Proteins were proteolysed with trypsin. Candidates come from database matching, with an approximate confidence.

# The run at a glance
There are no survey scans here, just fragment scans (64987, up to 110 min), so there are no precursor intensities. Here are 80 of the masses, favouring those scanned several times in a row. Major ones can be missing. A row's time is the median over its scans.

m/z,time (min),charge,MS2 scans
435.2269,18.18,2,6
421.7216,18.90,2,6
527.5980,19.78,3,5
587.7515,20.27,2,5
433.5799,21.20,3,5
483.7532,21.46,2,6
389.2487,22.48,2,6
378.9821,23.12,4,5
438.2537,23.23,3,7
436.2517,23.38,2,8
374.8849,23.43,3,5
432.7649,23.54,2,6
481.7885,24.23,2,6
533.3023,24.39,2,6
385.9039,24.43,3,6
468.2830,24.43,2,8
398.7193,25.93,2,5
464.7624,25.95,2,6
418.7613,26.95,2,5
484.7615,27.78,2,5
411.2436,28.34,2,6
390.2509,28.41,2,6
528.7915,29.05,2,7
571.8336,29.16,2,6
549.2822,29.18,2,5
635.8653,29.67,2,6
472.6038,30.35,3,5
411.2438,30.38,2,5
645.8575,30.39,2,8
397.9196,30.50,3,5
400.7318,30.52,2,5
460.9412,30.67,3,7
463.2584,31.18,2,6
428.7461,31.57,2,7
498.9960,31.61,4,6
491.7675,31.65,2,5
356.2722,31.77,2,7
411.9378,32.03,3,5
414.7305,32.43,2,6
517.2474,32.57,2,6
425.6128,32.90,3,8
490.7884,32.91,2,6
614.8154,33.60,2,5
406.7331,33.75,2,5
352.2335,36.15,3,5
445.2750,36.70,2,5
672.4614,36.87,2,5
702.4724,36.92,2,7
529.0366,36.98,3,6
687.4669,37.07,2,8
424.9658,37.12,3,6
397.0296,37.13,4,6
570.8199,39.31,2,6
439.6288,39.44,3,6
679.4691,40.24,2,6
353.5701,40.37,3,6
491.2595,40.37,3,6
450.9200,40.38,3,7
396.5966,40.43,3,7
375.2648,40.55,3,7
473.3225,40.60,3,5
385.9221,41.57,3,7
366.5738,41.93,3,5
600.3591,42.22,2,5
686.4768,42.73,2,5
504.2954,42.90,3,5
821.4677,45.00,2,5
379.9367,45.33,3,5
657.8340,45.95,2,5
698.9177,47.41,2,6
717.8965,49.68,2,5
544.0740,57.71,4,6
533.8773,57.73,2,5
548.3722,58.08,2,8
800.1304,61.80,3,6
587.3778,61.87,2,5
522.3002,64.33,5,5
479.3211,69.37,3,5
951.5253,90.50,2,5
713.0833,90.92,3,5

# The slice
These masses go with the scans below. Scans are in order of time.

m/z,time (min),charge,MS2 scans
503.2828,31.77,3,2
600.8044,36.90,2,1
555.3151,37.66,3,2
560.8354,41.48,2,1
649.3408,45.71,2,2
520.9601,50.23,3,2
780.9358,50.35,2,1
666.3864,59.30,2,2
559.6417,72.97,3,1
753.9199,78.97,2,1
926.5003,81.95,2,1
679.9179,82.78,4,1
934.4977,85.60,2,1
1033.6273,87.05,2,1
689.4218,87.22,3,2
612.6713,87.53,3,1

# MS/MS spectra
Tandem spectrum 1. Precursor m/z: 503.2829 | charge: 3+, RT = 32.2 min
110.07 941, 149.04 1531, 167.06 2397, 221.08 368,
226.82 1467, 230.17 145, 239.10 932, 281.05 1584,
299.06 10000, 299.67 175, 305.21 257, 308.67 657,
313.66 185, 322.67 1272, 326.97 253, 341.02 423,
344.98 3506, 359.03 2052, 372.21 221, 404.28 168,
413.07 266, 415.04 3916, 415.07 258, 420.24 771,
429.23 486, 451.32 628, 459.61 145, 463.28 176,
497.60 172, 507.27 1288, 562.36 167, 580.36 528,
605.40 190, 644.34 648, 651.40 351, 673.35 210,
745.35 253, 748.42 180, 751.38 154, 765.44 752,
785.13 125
Top candidate: [TMTpro]-N[Deamidated]SHVNAEK[TMTpro] (99%)
Peaks accounted for: b2 = 507.27, b3++ = 322.67, H immonium = 110.07, b1 = 420.24, y4 = 765.44, b3 = 644.34, y1 = 451.32, y2 = 580.36, b5++ = 429.23, y3 = 651.40, tag ion = 305.21, b4++ = 372.21, b3-H2O++ = 313.66, y4-NH3 = 748.42, p-NH3+++ = 497.60, y2-H2O = 562.36

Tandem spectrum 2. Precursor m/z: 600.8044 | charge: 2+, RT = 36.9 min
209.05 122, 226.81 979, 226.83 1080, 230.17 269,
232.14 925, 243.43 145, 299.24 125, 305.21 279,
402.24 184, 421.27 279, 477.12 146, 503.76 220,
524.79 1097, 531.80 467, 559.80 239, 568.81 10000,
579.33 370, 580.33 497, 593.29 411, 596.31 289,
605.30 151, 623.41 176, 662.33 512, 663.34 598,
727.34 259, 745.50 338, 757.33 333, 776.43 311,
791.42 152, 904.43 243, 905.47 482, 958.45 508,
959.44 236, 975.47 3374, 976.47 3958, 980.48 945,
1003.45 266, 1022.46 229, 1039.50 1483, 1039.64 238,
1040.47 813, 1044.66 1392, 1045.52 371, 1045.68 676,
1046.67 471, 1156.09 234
Top candidate: [TMTpro]-GSM[Oxidation]MIEGR (90%)
Peaks accounted for: p-CH4SO++ = 568.81, y2 = 232.14, b4-CH4SO = 663.34, b6-CH4SO = 905.47, b5-CH4SO = 776.43, b3 = 596.31, tag ion = 305.21, a2 = 421.27, b4 = 727.34, y5 = 605.30

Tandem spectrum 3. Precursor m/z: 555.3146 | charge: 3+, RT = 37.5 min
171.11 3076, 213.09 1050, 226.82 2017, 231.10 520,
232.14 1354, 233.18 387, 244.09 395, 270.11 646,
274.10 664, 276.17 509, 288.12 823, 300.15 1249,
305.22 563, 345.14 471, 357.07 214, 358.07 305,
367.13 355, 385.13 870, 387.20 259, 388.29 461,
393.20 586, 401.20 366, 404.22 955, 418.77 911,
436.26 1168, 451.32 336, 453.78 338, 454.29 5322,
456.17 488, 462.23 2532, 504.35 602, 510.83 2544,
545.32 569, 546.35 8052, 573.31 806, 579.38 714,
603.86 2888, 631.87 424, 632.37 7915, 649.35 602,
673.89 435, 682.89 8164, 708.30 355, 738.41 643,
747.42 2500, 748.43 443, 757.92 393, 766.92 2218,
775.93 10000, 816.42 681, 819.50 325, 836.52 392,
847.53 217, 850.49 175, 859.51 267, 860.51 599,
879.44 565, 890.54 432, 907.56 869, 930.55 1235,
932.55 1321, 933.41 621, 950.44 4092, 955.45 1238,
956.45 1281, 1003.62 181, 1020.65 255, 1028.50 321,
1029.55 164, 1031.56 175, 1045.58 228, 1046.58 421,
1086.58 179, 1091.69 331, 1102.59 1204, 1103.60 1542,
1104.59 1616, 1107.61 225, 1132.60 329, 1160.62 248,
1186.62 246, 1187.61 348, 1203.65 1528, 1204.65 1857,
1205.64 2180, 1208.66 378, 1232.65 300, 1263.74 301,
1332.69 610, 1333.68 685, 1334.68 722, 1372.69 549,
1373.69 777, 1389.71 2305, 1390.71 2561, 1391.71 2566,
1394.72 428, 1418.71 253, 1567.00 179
Top candidate: LGETGDAIAK[TMTpro]QTR (99%)
Peaks accounted for: y12++ = 775.93, y10++ = 682.89, y7++ = 546.35, y9++ = 632.37, y5++ = 454.29, b2 = 171.11, y8++ = 603.86, y6++ = 510.83, y11++ = 747.42, y12-H2O++ = 766.92, b3 = 300.15, internal-ET-H2O = 213.09, y3 = 404.22, y4++ = 418.77, y5 = 907.56, internal-GET = 288.12, internal-TGD = 274.10, internal-GET-H2O = 270.11, y11-H2O++ = 738.41, internal-AK[TMTpro] = 504.35, tag ion = 305.22, internal-ET = 231.10, y2 = 276.17, internal-GETG = 345.14, y10-H2O++ = 673.89, y5-NH3 = 890.54, internal-GDA = 244.09, y4 = 836.52, b4 = 401.20, y7 = 1091.69, y4-NH3 = 819.50, y9 = 1263.74, y3-NH3 = 387.20, y6 = 1020.65, y6-NH3 = 1003.62

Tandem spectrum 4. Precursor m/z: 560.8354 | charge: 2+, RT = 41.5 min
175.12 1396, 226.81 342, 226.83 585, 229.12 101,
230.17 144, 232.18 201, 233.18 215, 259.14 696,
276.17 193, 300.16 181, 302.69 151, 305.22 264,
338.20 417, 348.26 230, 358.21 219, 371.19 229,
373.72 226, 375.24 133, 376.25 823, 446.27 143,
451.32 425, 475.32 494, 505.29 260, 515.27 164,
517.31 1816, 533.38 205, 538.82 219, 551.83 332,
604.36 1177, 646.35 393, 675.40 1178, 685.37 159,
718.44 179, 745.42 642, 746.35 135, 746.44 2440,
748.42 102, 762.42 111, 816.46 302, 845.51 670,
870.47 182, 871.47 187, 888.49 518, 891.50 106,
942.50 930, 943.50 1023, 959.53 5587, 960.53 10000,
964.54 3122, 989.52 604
Top candidate: [TMTpro]-AVEAAVTR (99%)
Peaks accounted for: b5 = 746.44, y5 = 517.31, y1 = 175.12, b4 = 675.40, b3 = 604.36, b1 = 376.25, y2-NH3 = 259.14, b6 = 845.51, y7 = 745.42, b2 = 475.32, y6 = 646.35, p-H2O++ = 551.83, tag ion = 305.22, a1 = 348.26, internal-VEAA = 371.19, y3-NH3 = 358.21, y2 = 276.17, internal-VEA = 300.16, a5 = 718.44, y4 = 446.27, y3 = 375.24

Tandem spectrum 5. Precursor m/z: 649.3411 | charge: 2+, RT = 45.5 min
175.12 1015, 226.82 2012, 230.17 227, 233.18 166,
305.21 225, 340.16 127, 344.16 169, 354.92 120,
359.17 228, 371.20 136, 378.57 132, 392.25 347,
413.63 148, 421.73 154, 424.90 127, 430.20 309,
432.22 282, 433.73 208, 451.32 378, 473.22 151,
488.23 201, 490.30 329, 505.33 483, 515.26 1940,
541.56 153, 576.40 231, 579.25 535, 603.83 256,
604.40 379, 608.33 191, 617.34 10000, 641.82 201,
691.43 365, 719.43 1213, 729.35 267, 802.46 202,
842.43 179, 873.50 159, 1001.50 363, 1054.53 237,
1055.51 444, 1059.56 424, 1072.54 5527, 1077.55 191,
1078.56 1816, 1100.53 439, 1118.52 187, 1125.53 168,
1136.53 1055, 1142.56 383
Top candidate: [TMTpro]-SLVDM[Oxidation]AADR (90%)
Peaks accounted for: p-CH4SO++ = 617.34, y5-CH4SO = 515.26, b4 = 719.43, y1 = 175.12, y5 = 579.25, b2 = 505.33, b8-CH4SO = 1059.56, b3 = 604.40, a4 = 691.43, b1 = 392.25, y4 = 432.22, y7-CH4SO = 729.35, a3 = 576.40, tag ion = 305.21, b5-CH4SO = 802.46, y8-CH4SO = 842.43, y3-NH3 = 344.16, b6-CH4SO = 873.50

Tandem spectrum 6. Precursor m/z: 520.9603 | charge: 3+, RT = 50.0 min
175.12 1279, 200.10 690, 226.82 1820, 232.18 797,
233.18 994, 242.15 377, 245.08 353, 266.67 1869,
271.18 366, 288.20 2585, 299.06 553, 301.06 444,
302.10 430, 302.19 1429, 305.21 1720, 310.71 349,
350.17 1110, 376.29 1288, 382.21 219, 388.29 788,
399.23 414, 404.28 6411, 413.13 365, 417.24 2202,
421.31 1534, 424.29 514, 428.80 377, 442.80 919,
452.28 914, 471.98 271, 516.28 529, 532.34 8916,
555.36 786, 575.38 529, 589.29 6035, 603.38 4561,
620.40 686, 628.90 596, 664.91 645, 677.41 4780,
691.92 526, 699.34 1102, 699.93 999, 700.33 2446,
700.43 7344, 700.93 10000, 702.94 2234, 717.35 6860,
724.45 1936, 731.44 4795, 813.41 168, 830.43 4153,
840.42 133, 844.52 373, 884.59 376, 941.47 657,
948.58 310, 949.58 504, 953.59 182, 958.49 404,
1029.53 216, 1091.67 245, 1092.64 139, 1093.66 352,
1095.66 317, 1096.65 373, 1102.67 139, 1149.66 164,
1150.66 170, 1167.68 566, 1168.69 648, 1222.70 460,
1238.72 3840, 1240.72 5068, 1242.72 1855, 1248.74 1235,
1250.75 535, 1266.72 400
Top candidate: [TMTpro]-VQAQIQGDEIR (99%)
Peaks accounted for: b2 = 532.34, y6 = 717.35, b1 = 404.28, y5 = 589.29, b4 = 731.44, b3 = 603.38, y7 = 830.43, y2 = 288.20, y6-NH3 = 700.33, y3 = 417.24, tag ion = 305.21, a1 = 376.29, y1 = 175.12, y6-H2O++ = 350.17, y6-H2O = 699.34, internal-QA = 200.10, y8-NH3 = 941.47, a3 = 575.38, internal-GDE = 302.10, y3-H2O = 399.23, y8 = 958.49, internal-QI = 242.15, b5 = 844.52, y2-NH3 = 271.18, internal-DE = 245.08, y9 = 1029.53, y7-NH3 = 813.41

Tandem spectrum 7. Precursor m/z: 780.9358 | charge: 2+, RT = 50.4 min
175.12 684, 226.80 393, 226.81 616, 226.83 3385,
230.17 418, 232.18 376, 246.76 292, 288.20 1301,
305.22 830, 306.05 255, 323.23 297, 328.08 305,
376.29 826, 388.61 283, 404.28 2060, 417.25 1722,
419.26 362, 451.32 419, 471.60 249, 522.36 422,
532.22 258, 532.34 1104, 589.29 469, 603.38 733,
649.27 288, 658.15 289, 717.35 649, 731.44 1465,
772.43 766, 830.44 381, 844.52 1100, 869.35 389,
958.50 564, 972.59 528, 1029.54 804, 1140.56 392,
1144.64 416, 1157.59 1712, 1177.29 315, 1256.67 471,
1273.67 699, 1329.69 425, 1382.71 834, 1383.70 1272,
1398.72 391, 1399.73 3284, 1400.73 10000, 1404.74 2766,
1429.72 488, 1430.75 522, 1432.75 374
Same neutral mass as scan 6, at another charge and at about the same time. Shared peaks include that scan's y1, y2, y3, y5, y6, y7, y8 and y9.
Top candidate: [TMTpro]-VQAQIQGDEIR (99%)
Peaks accounted for: b1 = 404.28, y3 = 417.25, y10 = 1157.59, b4 = 731.44, y2 = 288.20, b2 = 532.34, b5 = 844.52, tag ion = 305.22, a1 = 376.29, y9 = 1029.54, p-NH3++ = 772.43, b3 = 603.38, b9 = 1273.67, y1 = 175.12, y6 = 717.35, y8 = 958.50, b6 = 972.59, y5 = 589.29, b8 = 1144.64, y10-NH3 = 1140.56, y7 = 830.44

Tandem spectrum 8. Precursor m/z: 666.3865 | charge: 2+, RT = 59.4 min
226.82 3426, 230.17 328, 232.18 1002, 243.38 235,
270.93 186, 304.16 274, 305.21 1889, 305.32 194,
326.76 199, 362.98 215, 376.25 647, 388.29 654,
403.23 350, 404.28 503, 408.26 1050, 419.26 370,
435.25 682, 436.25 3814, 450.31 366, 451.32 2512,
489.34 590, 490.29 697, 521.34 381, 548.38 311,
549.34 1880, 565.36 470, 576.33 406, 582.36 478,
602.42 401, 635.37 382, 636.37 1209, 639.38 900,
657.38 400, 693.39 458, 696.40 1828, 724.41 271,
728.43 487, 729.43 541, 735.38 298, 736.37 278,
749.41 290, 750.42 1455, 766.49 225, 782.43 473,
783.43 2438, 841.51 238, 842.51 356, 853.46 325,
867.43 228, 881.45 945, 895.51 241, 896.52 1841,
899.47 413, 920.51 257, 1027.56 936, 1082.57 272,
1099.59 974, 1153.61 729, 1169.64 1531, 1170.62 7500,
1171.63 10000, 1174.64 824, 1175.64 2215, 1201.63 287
Top candidate: [TMTpro]-MLSGGMK[TMTpro] (99%)
Peaks accounted for: b1 = 436.25, y1 = 451.32, y5 = 783.43, tag ion = 305.21, b2 = 549.34, y6 = 896.52, y4 = 696.40, b5 = 750.42, b3 = 636.37, a1 = 408.26, b6 = 881.45, y3 = 639.38, y2 = 582.36, b4 = 693.39, p-H2O++ = 657.38, a2 = 521.34, a6 = 853.46

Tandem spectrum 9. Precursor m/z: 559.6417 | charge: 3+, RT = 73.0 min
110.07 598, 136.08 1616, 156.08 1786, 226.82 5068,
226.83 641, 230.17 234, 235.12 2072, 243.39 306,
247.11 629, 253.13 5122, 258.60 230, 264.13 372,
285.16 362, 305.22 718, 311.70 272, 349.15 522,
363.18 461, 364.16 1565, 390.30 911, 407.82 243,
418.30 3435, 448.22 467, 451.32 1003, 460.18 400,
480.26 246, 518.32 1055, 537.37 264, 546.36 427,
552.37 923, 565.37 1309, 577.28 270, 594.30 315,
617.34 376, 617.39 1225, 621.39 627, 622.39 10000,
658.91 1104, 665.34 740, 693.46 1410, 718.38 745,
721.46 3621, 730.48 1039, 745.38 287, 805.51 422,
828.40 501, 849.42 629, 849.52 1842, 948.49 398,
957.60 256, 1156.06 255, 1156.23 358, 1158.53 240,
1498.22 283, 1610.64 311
Top candidate: [TMTpro]-LFGVQYANVQPH (99%)
Peaks accounted for: b3 = 622.39, y2 = 253.13, b4 = 721.46, b1 = 418.30, y2-H2O = 235.12, b5 = 849.52, y1 = 156.08, Y immonium = 136.08, y3-NH3 = 364.16, a4 = 693.46, b2 = 565.37, a1 = 390.30, y6 = 665.34, tag ion = 305.22, H immonium = 110.07, internal-YAN = 349.15, y7 = 828.40, internal-GVQY = 448.22, y3-H2O = 363.18, internal-GVQ = 285.16, y5 = 594.30, y5-NH3 = 577.28, a2 = 537.37, y4 = 480.26

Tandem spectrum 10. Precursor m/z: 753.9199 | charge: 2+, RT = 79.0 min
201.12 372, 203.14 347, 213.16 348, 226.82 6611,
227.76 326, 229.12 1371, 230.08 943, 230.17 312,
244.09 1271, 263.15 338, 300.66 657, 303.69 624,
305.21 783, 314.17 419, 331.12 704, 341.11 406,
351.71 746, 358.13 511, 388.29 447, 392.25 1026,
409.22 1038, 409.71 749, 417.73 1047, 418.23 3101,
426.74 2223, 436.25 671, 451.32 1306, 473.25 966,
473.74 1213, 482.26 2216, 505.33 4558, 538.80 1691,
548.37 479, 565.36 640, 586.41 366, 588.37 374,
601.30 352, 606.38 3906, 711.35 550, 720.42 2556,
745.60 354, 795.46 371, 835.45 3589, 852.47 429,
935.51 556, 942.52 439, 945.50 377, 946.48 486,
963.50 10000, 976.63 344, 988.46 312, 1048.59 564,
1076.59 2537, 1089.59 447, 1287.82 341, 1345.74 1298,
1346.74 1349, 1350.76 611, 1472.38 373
Top candidate: [TMTpro]-SLTNDQIVEAL (99%)
Peaks accounted for: b6 = 963.50, b2 = 505.33, b3 = 606.38, b5 = 835.45, b4 = 720.42, b7 = 1076.59, internal-VE = 229.12, internal-DQ = 244.09, b1 = 392.25, internal-ND = 230.08, tag ion = 305.21, internal-TND = 331.12, a7 = 1048.59, a6 = 935.51, internal-NDQ = 358.13, b6-NH3 = 946.48, y3-H2O = 314.17, b6-H2O = 945.50, b3-H2O = 588.37, internal-VE-CO = 201.12, internal-IV = 213.16, y2 = 203.14

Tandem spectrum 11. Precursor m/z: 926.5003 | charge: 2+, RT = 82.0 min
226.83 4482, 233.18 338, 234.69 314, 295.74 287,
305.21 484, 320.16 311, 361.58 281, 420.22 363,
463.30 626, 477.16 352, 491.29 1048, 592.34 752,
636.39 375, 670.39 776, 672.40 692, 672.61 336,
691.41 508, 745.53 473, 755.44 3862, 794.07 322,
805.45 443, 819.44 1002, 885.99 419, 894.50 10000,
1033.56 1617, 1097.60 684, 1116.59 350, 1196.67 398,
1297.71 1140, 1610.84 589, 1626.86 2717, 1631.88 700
Top candidate: [TMTpro]-WTVNLDM[Oxidation]PSLSLR (99%)
Peaks accounted for: p-CH4SO++ = 894.50, y7-CH4SO = 755.44, b6 = 1033.56, y12-CH4SO = 1297.71, b1 = 491.29, y7 = 819.44, b2 = 592.34, y6 = 672.40, y10-CH4SO = 1097.60, a1 = 463.30, b3 = 691.41, tag ion = 305.21, b4 = 805.45, y11-CH4SO = 1196.67, b7-CH4SO = 1116.59

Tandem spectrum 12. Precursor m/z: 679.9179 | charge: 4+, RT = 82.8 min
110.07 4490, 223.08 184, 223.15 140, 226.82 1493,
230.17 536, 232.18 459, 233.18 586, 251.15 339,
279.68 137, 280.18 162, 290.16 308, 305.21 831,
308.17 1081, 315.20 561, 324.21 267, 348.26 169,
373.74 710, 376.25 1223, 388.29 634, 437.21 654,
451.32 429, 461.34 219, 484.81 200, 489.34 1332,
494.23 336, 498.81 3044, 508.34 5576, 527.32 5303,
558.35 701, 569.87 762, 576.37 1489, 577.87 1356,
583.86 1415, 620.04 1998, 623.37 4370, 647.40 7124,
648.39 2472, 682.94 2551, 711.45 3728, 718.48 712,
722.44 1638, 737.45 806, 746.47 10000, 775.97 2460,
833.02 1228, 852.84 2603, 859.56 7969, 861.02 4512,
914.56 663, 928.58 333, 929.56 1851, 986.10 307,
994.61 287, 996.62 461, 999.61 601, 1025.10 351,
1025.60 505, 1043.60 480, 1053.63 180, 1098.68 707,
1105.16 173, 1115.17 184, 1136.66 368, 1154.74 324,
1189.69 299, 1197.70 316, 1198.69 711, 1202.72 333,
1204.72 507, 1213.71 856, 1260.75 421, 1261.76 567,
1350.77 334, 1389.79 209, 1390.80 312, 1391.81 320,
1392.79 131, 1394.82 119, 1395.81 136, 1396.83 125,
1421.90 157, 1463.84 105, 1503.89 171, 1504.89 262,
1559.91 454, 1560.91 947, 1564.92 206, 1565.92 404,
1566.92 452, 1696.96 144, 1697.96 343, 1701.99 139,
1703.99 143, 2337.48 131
Top candidate: [TMTpro]-AISAVIHGLEGPIK[TMTpro]VN[Deamidated]GK[TMTpro] (99%)
Peaks accounted for: b5 = 746.47, b6 = 859.56, b4 = 647.40, y2 = 508.34, b8++ = 527.32, y11++ = 861.02, H immonium = 110.07, y3 = 623.37, y8++ = 711.45, b7++ = 498.81, y7++ = 682.94, y9++ = 775.97, y12+++ = 620.04, y12++ = 929.56, y4 = 722.44, b3 = 576.37, b9++ = 583.86, y5++ = 577.87, b2 = 489.34, b1 = 376.25, internal-IHG = 308.17, tag ion = 305.21, a5 = 718.48, b3-H2O = 558.35, internal-PIK[TMTpro]VN[Deamidated]G = 914.56, internal-HGLE = 437.21, b7 = 996.62, y1 = 451.32, internal-IH = 251.15, y5 = 1154.74, y13++ = 986.10, a2 = 461.34, b8 = 1053.63, b16++ = 1105.16, a1 = 348.26, y8 = 1421.90, internal-IH-CO = 223.15

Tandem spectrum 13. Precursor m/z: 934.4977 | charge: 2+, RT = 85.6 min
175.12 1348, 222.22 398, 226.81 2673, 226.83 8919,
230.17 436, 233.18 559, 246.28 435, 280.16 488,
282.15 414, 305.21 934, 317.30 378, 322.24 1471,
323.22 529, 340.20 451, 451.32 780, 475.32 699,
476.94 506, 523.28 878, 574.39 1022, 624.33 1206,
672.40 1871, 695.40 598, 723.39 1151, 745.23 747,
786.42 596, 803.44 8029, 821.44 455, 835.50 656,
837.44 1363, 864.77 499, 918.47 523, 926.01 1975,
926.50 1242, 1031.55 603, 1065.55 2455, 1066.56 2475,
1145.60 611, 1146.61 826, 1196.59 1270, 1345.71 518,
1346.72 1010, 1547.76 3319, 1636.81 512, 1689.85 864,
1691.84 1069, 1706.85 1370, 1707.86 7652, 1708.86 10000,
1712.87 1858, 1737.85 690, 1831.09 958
Top candidate: [TMTpro]-W[Dioxidation]TVNLDMPSLSLR (90%)
Peaks accounted for: y7 = 803.44, b6 isotope = 1066.56, b6 = 1065.55, y6 = 672.40, b4 = 837.44, y1 = 175.12, b7 = 1196.59, b2 = 624.33, b3 = 723.39, tag ion = 305.21, b1 = 523.28, y10 isotope = 1146.61, y10 = 1145.60, y9 = 1031.55, a3 = 695.40, y7-NH3 = 786.42, y8 = 918.47, y12 = 1345.71

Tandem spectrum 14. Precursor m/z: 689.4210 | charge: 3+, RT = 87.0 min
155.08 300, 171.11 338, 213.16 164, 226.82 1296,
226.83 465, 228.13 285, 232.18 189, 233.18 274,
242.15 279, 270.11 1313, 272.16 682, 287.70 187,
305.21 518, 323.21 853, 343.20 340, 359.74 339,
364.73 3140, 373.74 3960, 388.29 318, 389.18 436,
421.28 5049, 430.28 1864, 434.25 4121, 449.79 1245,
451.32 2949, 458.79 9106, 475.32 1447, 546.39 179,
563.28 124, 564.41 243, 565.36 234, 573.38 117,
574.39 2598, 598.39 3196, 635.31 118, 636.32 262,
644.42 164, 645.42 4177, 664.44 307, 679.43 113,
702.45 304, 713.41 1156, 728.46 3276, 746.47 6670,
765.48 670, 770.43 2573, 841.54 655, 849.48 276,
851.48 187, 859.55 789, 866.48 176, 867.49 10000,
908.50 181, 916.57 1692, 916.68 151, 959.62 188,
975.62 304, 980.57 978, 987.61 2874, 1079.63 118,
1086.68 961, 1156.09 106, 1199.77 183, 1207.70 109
Top candidate: [TMTpro]-VAVATIGAVLPGDFK[TMTpro] (99%)
Peaks accounted for: y5 = 867.49, b5 = 746.47, b4 = 645.42, y5++ = 434.25, b5-H2O = 728.46, y2 = 598.39, y1 = 451.32, b8 = 987.61, b3 = 574.39, y4 = 770.43, b7 = 916.57, b2 = 475.32, internal-PGD = 270.11, y3 = 713.41, y6 = 980.57, b9 = 1086.68, b6 = 859.55, internal-VAT = 272.16, b6-H2O = 841.54, tag ion = 305.21, internal-AVAT = 343.20, internal-AV = 171.11, internal-PG = 155.08, internal-GAV = 228.13, internal-AVA = 242.15, y5-H2O = 849.48, a8 = 959.62, b10 = 1199.77, a3 = 546.39, internal-VL = 213.16, y7 = 1079.63, y9 = 1207.70

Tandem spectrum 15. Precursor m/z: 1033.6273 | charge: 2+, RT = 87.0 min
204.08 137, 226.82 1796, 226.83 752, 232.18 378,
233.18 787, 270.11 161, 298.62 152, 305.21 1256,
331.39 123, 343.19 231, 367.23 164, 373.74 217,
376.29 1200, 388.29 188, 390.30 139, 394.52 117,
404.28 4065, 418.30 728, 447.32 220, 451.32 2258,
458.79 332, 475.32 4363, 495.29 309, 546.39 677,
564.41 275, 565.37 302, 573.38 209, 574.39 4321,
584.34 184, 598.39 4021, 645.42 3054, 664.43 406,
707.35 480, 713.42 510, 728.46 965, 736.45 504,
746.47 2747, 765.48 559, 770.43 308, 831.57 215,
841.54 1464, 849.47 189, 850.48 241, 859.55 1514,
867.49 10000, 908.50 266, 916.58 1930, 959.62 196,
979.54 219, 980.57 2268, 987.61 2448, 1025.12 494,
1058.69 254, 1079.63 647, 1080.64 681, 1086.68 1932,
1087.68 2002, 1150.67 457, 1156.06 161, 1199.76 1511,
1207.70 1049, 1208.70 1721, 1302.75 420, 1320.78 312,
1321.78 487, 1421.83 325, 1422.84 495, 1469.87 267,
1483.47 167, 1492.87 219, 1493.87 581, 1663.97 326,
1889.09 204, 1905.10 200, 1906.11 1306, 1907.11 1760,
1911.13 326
The same neutral mass as scan 14, in a different charge state and at about the same time. The peaks in common include that scan's y1, y2, y3, y4, y5, y6, y7 and y9.
Top candidate: [TMTpro]-VAVATIGAVLPGDFK[TMTpro] (99%)
Peaks accounted for: y5 = 867.49, b2 = 475.32, b3 = 574.39, b1 = 404.28, y2 = 598.39, b4 = 645.42, b5 = 746.47, b8 = 987.61, y6 = 980.57, y1 = 451.32, b9 isotope = 1087.68, b9 = 1086.68, b7 = 916.58, b6 = 859.55, b10 = 1199.76, b6-H2O = 841.54, tag ion = 305.21, a1 = 376.29, y9 = 1207.70, b5-H2O = 728.46, y7 isotope = 1080.64, a3 = 546.39, y7 = 1079.63, y3 = 713.42, y11 isotope = 1422.84, p-NH3++ = 1025.12, y10 isotope = 1321.78, y8 = 1150.67, y11 = 1421.83, y10 = 1320.78, y4 = 770.43, a9 = 1058.69, internal-AVAT = 343.19, a2 = 447.32, y12 = 1492.87, a6 = 831.57, a8 = 959.62, y5-H2O = 849.47, internal-VLPG = 367.23, internal-PGD = 270.11

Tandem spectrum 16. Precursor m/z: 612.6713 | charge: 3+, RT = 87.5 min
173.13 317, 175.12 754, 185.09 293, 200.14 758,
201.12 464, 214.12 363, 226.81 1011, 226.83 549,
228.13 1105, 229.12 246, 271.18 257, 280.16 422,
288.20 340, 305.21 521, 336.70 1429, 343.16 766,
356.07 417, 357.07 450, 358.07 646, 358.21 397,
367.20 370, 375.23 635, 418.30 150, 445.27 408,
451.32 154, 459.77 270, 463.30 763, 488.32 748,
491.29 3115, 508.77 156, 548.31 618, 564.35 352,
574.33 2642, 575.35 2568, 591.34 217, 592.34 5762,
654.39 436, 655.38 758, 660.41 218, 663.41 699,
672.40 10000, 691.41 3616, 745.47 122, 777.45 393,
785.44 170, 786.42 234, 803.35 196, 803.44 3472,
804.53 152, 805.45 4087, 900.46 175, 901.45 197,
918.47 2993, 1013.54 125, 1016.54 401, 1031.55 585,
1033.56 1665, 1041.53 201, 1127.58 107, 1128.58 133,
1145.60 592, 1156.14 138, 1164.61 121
Against scan 11, this peptide measures about 15.99 Da lighter. The peaks in common include that scan's b1, b2, b3, b4, b6 and y6. Moved by the same mass: scan 11's y7 to 803.44.
Top candidate: [TMTpro]-WTVNLDMPSLSLR (99%)
Peaks accounted for: y6 = 672.40, b2 = 592.34, b4 = 805.45, b3 = 691.41, y7 = 803.44, b1 = 491.29, y8 = 918.47, b2-H2O = 574.33, y5 = 575.35, b6 = 1033.56, y6++ = 336.70, internal-NL = 228.13, internal-NLD = 343.16, a1 = 463.30, internal-NL-CO = 200.14, y6-NH3 = 655.38, y1 = 175.12, y4 = 488.32, a3 = 663.41, y3 = 375.23, y10 = 1145.60, y9 = 1031.55, tag ion = 305.21, internal-TV = 201.12, y6-H2O = 654.39, b6-NH3 = 1016.54, y3-NH3 = 358.21, a4 = 777.45, internal-VN = 214.12, a2 = 564.35, y2 = 288.20, internal-TV-CO = 173.13, internal-PS = 185.09, y2-NH3 = 271.18, internal-LD = 229.12, y8-NH3 = 901.45, y8-H2O = 900.46, y7-H2O = 785.44, y10-H2O isotope = 1128.58, y9-H2O = 1013.54, b7 = 1164.61, y10-H2O = 1127.58

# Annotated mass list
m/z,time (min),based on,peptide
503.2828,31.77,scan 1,[TMTpro]-N[Deamidated]SHVNAEK[TMTpro]
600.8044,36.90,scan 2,[TMTpro]-GSM[Oxidation]MIEGR
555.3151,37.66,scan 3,LGETGDAIAK[TMTpro]QTR
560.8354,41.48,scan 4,[TMTpro]-AVEAAVTR
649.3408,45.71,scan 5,[TMTpro]-SLVDM[Oxidation]AADR
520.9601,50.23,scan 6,[TMTpro]-VQAQIQGDEIR
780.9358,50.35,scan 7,[TMTpro]-VQAQIQGDEIR
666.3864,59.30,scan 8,[TMTpro]-MLSGGMK[TMTpro]
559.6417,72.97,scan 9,[TMTpro]-LFGVQYANVQPH
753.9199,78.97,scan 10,[TMTpro]-SLTNDQIVEAL
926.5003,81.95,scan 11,[TMTpro]-WTVNLDM[Oxidation]PSLSLR
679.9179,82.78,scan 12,[TMTpro]-AISAVIHGLEGPIK[TMTpro]VN[Deamidated]GK[TMTpro]
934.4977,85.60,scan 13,[TMTpro]-W[Dioxidation]TVNLDMPSLSLR
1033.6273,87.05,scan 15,[TMTpro]-VAVATIGAVLPGDFK[TMTpro]
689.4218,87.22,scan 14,[TMTpro]-VAVATIGAVLPGDFK[TMTpro]
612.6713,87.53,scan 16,[TMTpro]-WTVNLDMPSLSLR